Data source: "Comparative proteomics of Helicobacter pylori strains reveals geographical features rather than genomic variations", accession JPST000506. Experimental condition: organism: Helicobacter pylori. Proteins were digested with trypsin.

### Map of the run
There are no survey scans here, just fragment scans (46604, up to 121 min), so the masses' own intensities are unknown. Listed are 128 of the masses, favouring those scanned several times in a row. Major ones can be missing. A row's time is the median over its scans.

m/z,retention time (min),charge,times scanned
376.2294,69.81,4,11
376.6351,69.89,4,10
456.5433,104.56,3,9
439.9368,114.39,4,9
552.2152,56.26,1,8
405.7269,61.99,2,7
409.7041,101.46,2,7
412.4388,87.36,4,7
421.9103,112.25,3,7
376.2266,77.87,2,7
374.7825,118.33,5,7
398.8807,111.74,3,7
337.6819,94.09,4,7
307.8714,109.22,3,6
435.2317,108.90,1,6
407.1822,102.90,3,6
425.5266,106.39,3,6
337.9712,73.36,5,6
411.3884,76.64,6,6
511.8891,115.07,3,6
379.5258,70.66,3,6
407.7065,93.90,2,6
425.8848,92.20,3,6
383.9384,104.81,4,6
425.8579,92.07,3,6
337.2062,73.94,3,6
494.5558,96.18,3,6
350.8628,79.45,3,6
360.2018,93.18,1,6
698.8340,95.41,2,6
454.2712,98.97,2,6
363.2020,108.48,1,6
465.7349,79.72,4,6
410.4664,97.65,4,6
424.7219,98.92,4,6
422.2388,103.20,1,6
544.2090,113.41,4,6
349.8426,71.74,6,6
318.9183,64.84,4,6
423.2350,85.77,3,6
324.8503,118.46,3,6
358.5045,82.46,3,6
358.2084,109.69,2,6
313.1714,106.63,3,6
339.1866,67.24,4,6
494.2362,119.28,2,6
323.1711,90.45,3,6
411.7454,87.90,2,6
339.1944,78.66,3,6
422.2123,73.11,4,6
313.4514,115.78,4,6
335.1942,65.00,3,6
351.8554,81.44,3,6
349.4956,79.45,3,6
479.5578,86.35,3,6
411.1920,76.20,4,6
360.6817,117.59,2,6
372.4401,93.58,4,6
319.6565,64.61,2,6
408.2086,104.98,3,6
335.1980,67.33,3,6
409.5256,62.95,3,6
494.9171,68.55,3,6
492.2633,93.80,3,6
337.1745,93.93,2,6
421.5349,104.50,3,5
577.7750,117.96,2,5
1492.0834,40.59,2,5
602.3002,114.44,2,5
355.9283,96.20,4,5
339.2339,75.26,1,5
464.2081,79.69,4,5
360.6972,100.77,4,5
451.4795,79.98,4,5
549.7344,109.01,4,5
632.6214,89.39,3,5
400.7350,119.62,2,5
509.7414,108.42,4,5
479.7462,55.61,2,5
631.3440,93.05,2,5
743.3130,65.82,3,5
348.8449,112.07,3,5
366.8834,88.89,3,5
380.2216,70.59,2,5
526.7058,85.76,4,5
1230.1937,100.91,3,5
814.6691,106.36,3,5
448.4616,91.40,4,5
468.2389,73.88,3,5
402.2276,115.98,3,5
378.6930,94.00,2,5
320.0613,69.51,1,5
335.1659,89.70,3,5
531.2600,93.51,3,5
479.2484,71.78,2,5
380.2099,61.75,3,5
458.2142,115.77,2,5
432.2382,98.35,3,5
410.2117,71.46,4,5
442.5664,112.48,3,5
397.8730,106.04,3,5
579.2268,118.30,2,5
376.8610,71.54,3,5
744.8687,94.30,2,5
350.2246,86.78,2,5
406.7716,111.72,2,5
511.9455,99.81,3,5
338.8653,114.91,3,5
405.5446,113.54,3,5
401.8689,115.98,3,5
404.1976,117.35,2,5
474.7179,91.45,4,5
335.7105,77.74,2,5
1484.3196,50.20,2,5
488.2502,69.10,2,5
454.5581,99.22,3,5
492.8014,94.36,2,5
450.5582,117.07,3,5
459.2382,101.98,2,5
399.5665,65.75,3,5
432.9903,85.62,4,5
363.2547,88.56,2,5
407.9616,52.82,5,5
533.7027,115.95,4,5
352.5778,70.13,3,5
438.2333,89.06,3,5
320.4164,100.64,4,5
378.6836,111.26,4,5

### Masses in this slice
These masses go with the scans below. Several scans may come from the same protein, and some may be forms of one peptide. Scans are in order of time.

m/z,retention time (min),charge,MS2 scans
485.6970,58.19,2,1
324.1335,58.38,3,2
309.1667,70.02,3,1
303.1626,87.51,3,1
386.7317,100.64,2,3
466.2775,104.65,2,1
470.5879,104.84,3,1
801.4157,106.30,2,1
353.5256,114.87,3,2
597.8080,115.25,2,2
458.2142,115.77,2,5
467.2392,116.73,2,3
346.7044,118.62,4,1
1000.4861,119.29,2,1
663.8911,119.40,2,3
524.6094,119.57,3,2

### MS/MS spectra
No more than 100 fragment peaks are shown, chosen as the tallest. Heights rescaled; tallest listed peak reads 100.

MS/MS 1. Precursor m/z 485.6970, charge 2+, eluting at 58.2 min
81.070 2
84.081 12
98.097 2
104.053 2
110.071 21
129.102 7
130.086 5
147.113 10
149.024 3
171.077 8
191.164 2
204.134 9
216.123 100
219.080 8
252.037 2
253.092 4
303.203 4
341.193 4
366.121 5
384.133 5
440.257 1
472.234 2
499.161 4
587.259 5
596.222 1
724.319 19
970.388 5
Putative IDs:
1) DMHDMHGK: very high
Protein: a variant or close relative of Catalase (F7218_07010, A0A7K1P2A7)
Ion assignments: 84.081 [imm. K-NH3]; 104.053 [imm. M]; 110.071 [imm. H]; 129.102 [y_1-H2O]; 130.086 [y_1-NH3]; 147.113 [y_1]; 204.134 [y_2]; 219.080 [a_2]; 341.193 [y_3]; 366.121 [b_3-H2O]; 384.133 [b_3]; 472.234 [y_4]; 499.161 [b_4]; 587.259 [y_5]; 724.319 [y_6]; 970.388 [precursor]

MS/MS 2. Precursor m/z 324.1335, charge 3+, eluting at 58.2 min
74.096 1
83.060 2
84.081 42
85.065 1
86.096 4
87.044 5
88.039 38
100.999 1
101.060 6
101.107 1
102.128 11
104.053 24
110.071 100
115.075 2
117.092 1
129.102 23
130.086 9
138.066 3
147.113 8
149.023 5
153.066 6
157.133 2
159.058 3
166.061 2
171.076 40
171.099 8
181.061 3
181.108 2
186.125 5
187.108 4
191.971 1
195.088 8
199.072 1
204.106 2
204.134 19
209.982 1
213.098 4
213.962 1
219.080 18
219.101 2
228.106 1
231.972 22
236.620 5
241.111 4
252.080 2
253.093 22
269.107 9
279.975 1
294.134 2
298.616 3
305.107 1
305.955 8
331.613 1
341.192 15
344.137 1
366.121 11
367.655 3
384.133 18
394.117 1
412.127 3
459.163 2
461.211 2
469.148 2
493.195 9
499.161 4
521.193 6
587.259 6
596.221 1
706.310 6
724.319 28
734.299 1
Same neutral mass as scan 1, at another charge and at about the same time. Shared peaks include that scan's b_3, b_4, y_1, y_2, y_3, y_5 and y_6.
Putative IDs:
1) DMHDMHGK: very high
Protein: a variant or close relative of Catalase (F7218_07010, A0A7K1P2A7)
Ion assignments: 84.081 [imm. K-NH3]; 88.039 [a_1]; 101.107 [imm. K]; 104.053 [imm. M]; 110.071 [imm. H]; 129.102 [y_1-H2O]; 130.086 [y_1-NH3]; 147.113 [y_1]; 171.099 [y_3++]; 186.125 [y_2-H2O]; 187.108 [y_2-NH3]; 195.088 [int. HG]; 204.134 [y_2]; 219.080 [a_2]; 228.106 [y_4-NH3++]; 236.620 [y_4++]; 241.111 [int. MH-CO]; 253.093 [int. HD]; 269.107 [int. MH]; 294.134 [y_5++]; 341.192 [y_3]; 366.121 [b_3-H2O]; 384.133 [b_3]; 499.161 [b_4]; 521.193 [int. HDMH]; 587.259 [y_5]; 706.310 [y_6-H2O]; 724.319 [y_6]

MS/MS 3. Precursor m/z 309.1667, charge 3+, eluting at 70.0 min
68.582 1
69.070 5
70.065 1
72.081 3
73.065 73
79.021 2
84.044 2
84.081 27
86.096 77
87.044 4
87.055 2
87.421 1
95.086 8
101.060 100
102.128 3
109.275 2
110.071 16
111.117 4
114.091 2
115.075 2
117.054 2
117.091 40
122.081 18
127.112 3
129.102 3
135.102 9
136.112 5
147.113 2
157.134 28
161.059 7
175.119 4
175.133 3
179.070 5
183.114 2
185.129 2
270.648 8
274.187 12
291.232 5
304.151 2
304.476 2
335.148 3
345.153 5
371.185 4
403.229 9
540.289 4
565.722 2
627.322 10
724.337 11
Putative IDs:
1) ALNSHEVR: very high
Protein: nicotinate-nucleotide diphosphorylase (carboxylating) (HG562_06655, A0AAE7P8S6)
Ion assignments: 72.081 [imm. V]; 84.044 [imm. E-H2O]; 86.096 [imm. L/I]; 87.055 [imm. N]; 110.071 [imm. H]; 157.134 [a_2]; 175.119 [y_1]; 185.129 [b_2]; 270.648 [y_4++]; 274.187 [y_2]; 371.185 [y_6++]; 403.229 [y_3]; 540.289 [y_4]; 627.322 [y_5]; 724.337 [y_6-NH3]

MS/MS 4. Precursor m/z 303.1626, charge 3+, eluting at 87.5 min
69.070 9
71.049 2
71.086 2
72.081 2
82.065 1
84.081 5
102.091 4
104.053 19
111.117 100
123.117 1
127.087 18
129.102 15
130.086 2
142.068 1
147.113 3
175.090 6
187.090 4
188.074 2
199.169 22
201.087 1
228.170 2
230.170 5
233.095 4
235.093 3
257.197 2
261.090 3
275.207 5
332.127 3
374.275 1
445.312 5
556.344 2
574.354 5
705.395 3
Putative IDs:
1) AMMEAVKK: very high
Protein: Putative peptidyl-prolyl cis-trans isomerase HP_0175 (HP_0175, P56112) (or a close relative)
Ion assignments: 72.081 [imm. V]; 84.081 [imm. K-NH3]; 104.053 [imm. M]; 129.102 [y_1-H2O]; 130.086 [y_1-NH3]; 147.113 [y_1]; 175.090 [a_2]; 257.197 [y_2-H2O]; 275.207 [y_2]; 332.127 [int. MEA]; 374.275 [y_3]; 445.312 [y_4]; 556.344 [y_5-H2O]; 574.354 [y_5]; 705.395 [y_6]

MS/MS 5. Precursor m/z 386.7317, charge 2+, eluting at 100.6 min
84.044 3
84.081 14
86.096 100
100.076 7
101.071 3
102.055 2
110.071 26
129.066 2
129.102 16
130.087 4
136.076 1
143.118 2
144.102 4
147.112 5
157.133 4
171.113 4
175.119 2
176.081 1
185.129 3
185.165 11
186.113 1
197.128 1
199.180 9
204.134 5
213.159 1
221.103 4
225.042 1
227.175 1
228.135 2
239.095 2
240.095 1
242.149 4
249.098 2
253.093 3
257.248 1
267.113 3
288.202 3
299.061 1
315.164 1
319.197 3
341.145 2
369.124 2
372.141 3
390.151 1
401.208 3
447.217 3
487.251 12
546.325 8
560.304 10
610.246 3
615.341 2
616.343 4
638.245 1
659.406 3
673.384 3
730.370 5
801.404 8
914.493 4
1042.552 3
Putative IDs:
1) VIINEGK: very high
Protein: Uncharacterized RNA pseudouridine synthase HP_1459 (HP_1459, P55986) (or a close relative)
Ion assignments: 84.044 [imm. E-H2O]; 84.081 [imm. K-NH3]; 86.096 [imm. L/I]; 102.055 [imm. E]; 129.102 [y_1-H2O]; 130.087 [y_1-NH3]; 147.112 [y_1]; 185.165 [a_2]; 199.180 [int. II-CO]; 204.134 [y_2]; 213.159 [b_2]; 227.175 [int. II]; 228.135 [int. IN]; 315.164 [y_3-H2O]; 447.217 [y_4]; 560.304 [y_5]; 673.384 [y_6]
Probable second peptide in the scan: IGALADKPNEK (3+), giving 171.113 [b_2]; 242.149 [b_3]; 487.251 [y_4]; 615.341 [y_5]; 730.370 [y_6]; 801.404 [y_7]; 914.493 [y_8]; 1042.552 [y_10]

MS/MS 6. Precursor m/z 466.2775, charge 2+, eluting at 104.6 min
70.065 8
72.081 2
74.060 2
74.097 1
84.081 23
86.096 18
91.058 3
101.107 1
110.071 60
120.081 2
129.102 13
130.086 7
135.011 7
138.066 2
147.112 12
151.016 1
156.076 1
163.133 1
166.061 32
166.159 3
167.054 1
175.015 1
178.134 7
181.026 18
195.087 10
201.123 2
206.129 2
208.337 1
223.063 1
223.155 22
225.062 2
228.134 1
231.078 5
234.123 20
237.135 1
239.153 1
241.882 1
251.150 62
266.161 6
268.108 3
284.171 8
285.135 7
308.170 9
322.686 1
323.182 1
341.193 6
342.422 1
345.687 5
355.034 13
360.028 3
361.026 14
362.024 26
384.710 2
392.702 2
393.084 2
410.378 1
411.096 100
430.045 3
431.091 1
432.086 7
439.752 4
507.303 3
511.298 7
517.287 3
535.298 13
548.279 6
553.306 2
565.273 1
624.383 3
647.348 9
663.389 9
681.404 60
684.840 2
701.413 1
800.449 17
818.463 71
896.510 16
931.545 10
Putative IDs: unassigned

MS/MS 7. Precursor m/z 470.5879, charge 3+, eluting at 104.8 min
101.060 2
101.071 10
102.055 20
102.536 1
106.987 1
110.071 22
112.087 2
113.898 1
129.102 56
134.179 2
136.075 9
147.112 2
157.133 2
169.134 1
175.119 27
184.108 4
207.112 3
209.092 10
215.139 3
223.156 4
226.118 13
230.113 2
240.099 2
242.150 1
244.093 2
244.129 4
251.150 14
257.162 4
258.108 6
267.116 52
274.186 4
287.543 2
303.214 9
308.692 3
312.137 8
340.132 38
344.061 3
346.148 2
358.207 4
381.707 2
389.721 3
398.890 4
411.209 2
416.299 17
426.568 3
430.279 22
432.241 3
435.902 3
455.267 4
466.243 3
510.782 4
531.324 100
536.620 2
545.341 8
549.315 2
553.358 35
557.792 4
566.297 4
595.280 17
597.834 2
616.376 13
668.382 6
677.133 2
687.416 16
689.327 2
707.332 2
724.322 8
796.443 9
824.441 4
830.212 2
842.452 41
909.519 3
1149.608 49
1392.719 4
Putative IDs:
1) DKQEIQDHLKR: very high
Protein: a variant or close relative of tRNA uridine 5-carboxymethylaminomethyl modification enzyme MnmG (mnmG, P56138)
Ion assignments: 101.071 [imm. Q]; 102.055 [imm. E]; 110.071 [imm. H]; 112.087 [imm. R-NH3]; 175.119 [y_1]; 226.118 [b_2-H2O]; 244.129 [b_2]; 303.214 [y_2]; 389.721 [y_6-H2O++]; 416.299 [y_3]; 455.267 [y_7++]; 510.782 [y_8-H2O++]; 553.358 [y_4]; 668.382 [y_5]; 796.443 [y_6]; 909.519 [y_7]; 1149.608 [y_9-NH3]

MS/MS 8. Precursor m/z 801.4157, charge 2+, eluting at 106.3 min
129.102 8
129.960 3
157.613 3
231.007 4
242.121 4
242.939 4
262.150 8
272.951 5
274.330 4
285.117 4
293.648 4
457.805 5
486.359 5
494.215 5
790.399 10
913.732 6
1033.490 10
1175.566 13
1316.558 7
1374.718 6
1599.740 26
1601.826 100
Putative IDs:
1) KAVQAAQDGQTLESR: high
Protein: Flagellin B (flaB, Q07911)
Ion assignments: 262.150 [y_2]; 790.399 [y_7]; 1033.490 [y_9]; 1175.566 [y_11]; 1601.826 [precursor]

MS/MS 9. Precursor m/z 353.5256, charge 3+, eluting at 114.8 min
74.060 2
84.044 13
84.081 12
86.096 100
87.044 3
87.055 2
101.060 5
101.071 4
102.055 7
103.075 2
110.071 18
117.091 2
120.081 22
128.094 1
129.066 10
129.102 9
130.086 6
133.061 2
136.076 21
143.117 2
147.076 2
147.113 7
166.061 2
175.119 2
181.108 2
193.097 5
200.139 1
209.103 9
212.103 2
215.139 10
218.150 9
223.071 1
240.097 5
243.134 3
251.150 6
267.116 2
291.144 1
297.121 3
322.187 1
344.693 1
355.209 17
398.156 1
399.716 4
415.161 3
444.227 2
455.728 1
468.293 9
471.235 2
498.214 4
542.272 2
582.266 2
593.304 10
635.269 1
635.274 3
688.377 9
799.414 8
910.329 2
Putative IDs:
1) IEQGYIHAK: very high
Protein: UDP-N-acetylglucosamine 1-carboxyvinyltransferase (murA, A0A0L0QGA2)
Ion assignments: 74.060 [y_1++]; 84.044 [imm. E-H2O]; 84.081 [imm. K-NH3]; 86.096 [imm. L/I]; 101.071 [imm. Q]; 102.055 [imm. E]; 110.071 [imm. H]; 129.102 [y_1-H2O]; 130.086 [y_1-NH3]; 136.076 [imm. Y]; 147.113 [y_1]; 181.108 [int. HA-CO]; 200.139 [y_2-H2O]; 209.103 [int. HA]; 215.139 [a_2]; 218.150 [y_2]; 243.134 [b_2]; 251.150 [int. IH]; 322.187 [int. IHA]; 344.693 [y_6++]; 355.209 [y_3]; 468.293 [y_4]; 471.235 [int. GYIH]; 688.377 [y_6]; 799.414 [y_7-NH3]

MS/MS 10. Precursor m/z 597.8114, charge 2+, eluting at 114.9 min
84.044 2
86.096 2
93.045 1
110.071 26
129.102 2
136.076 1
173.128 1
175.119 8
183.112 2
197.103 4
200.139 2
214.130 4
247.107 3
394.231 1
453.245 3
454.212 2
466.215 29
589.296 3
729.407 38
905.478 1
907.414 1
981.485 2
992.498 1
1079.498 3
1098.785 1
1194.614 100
Putative IDs:
1) GRHDPC[Carbamidomethyl]IAIR: high
Protein: Chorismate synthase (aroC, P56122)
Ion assignments: 86.096 [imm. L/I]; 110.071 [imm. H]; 175.119 [y_1]; 197.103 [b_2-NH3]; 214.130 [b_2]; 454.212 [b_8++]; 466.215 [b_4]; 589.296 [precursor-NH3++]; 729.407 [y_6]; 907.414 [b_8]; 981.485 [y_8]; 1194.614 [precursor]

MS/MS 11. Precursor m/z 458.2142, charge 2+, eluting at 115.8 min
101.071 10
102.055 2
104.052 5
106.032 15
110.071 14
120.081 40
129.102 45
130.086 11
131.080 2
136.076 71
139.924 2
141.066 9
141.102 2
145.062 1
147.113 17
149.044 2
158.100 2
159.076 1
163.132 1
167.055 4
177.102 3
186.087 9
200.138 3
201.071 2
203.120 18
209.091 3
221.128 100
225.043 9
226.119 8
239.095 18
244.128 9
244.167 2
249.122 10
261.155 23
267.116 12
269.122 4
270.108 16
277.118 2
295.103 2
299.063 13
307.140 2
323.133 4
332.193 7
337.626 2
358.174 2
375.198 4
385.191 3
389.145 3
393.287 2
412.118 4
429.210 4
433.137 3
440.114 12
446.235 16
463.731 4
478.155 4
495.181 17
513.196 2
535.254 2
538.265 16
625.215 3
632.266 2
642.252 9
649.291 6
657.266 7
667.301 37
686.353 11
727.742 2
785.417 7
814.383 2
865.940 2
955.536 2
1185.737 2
Putative IDs:
1) TFEYNNK: very high
Protein: TonB-dependent receptor (F7218_02900, A0A7K1P045)
Ion assignments: 102.055 [imm. E]; 120.081 [imm. F]; 129.102 [y_1-H2O]; 130.086 [y_1-NH3]; 136.076 [imm. Y]; 147.113 [y_1]; 221.128 [a_2]; 244.128 [y_2-NH3]; 249.122 [b_2]; 261.155 [y_2]; 277.118 [int. FE]; 358.174 [y_3-NH3]; 375.198 [y_3]; 538.265 [y_4]; 649.291 [y_5-H2O]; 667.301 [y_5]; 814.383 [y_6]

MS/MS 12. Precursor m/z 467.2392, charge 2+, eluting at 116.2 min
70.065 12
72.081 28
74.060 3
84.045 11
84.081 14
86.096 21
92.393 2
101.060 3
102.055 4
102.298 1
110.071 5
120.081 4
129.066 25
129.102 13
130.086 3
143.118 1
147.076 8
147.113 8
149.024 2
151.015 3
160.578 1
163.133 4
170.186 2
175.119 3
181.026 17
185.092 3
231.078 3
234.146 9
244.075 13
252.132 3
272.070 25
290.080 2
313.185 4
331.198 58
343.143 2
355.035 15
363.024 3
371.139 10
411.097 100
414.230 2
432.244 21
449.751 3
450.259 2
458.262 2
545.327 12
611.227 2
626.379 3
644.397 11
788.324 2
Putative IDs:
1) EC[Carbamidomethyl]VLTPSK: very high
Protein: a variant or close relative of tRNA uridine 5-carboxymethylaminomethyl modification enzyme MnmG (mnmG, P56138)
Ion assignments: 70.065 [imm. P]; 72.081 [imm. V]; 74.060 [imm. T]; 84.045 [imm. E-H2O]; 84.081 [imm. K-NH3]; 86.096 [imm. L/I]; 102.055 [a_1]; 129.102 [y_1-H2O]; 130.086 [y_1-NH3]; 147.113 [y_1]; 185.092 [int. PS]; 234.146 [y_2]; 272.070 [b_2-H2O]; 290.080 [b_2]; 313.185 [y_3-H2O]; 331.198 [y_3]; 371.139 [b_3-H2O]; 414.230 [y_4-H2O]; 432.244 [y_4]; 545.327 [y_5]; 626.379 [y_6-H2O]; 644.397 [y_6]

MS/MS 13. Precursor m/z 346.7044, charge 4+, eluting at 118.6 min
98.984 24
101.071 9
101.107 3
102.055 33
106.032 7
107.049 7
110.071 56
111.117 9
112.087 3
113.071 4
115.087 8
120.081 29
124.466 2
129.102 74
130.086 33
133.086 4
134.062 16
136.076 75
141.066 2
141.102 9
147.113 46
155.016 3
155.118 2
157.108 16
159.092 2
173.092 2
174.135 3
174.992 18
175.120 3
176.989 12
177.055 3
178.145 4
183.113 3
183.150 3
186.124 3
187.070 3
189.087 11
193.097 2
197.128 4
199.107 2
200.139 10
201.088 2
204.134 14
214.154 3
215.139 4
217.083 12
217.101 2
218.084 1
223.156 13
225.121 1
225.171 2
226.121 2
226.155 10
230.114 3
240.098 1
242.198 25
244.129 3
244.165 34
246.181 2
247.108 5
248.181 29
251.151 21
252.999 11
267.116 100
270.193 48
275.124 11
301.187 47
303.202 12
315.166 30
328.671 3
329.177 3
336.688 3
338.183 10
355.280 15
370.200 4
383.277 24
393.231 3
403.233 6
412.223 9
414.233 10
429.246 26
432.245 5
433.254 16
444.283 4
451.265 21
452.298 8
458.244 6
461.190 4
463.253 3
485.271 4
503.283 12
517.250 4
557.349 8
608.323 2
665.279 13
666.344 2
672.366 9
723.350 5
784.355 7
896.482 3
Putative IDs: no peptide assigned

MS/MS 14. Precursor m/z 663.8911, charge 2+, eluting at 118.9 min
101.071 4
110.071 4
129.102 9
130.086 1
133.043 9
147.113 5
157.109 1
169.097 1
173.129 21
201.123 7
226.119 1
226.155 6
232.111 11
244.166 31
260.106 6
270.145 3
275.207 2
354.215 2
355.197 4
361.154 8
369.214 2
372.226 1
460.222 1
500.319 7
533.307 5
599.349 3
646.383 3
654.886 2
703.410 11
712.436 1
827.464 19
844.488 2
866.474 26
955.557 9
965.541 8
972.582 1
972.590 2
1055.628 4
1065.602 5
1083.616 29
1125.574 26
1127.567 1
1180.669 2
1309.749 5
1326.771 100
Putative IDs:
1) RIISEIDKQPK: very high
Protein: Putative peptidyl-prolyl cis-trans isomerase HP_0175 (HP_0175, P56112) (or a close relative)
Ion assignments: 101.071 [imm. Q]; 129.102 [y_1-H2O]; 130.086 [y_1-NH3]; 147.113 [y_1]; 226.155 [y_2-H2O]; 244.166 [y_2]; 354.215 [y_3-H2O]; 355.197 [y_3-NH3]; 372.226 [y_3]; 500.319 [y_4]; 533.307 [b_9-H2O++]; 599.349 [b_5]; 654.886 [precursor-H2O++]; 712.436 [b_6]; 827.464 [b_7]; 955.557 [b_8]; 1055.628 [a_9]; 1065.602 [b_9-H2O]; 1083.616 [b_9]; 1180.669 [b_10]; 1326.771 [precursor]

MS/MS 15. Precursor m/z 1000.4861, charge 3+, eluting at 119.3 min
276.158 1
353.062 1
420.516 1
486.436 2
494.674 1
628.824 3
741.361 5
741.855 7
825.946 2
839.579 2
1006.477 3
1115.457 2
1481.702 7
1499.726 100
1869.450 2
Putative IDs: unidentified

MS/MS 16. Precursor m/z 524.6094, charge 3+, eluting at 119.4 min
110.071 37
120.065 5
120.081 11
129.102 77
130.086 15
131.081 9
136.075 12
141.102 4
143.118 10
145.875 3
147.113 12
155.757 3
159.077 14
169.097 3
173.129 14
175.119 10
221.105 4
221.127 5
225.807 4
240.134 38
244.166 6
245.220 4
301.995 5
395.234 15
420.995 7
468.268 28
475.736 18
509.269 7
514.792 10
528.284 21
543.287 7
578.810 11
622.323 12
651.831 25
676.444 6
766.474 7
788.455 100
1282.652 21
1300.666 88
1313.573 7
Putative IDs:
1) ASIGSTSSDK[Carbamidomethyl]IGHVR: low
2) ASIGSTSSDKIGH[Carbamidomethyl]VR: very low
These differ only in where the modification sits.
Protein: Flagellin B (flaB, Q07911), if the peptide is right
Ion assignments (first sequence): 110.071 [imm. H]; 131.081 [a_2]; 159.077 [b_2]; 175.119 [y_1]; 244.166 [a_3]; 468.268 [y_4]; 528.284 [y_9++]; 578.810 [y_10++]; 622.323 [y_11++]; 766.474 [y_6]; 1282.652 [y_12-H2O]; 1300.666 [y_12]

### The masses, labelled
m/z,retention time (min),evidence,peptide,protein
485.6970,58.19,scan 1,DMHDMHGK,a variant or close relative of Catalase (A0A7K1P2A7)
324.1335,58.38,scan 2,DMHDMHGK,a variant or close relative of Catalase (A0A7K1P2A7)
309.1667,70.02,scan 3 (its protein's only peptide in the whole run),ALNSHEVR,nicotinate-nucleotide diphosphorylase (carboxylating) (A0AAE7P8S6) (rests on one peptide)
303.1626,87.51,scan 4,AMMEAVKK,HP_0175 (or a close relative)
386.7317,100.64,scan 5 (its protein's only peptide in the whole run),VIINEGK,HP_1459 (or a close relative) (rests on one peptide)
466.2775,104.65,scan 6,not assigned,-
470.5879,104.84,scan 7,DKQEIQDHLKR,a variant or close relative of mnmG
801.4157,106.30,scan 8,KAVQAAQDGQTLESR,flaB
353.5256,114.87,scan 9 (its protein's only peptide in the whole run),IEQGYIHAK,murA (rests on one peptide)
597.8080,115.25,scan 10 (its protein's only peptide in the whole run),GRHDPC[Carbamidomethyl]IAIR,aroC (rests on one peptide)
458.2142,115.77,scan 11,TFEYNNK,TonB-dependent receptor (A0A7K1P045)
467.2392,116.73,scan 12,EC[Carbamidomethyl]VLTPSK,a variant or close relative of mnmG
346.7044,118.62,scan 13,not assigned,-
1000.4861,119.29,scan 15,not assigned,-
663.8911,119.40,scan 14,RIISEIDKQPK,HP_0175 (or a close relative)
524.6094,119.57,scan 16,ASIGSTSSDK[Carbamidomethyl]IGHVR (uncertain),"flaB, if the peptide is right"

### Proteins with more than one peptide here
- Scans 4 and 14: 2 peptides of Putative peptidyl-prolyl cis-trans isomerase HP_0175 (HP_0175, P56112). These scans cover residues 108-115 and 172-182 of its 299 residues. Each could also come from a close relative.
- Scans 7 and 12: 2 peptides of tRNA uridine 5-carboxymethylaminomethyl modification enzyme MnmG (mnmG, P56138) or of its close relatives.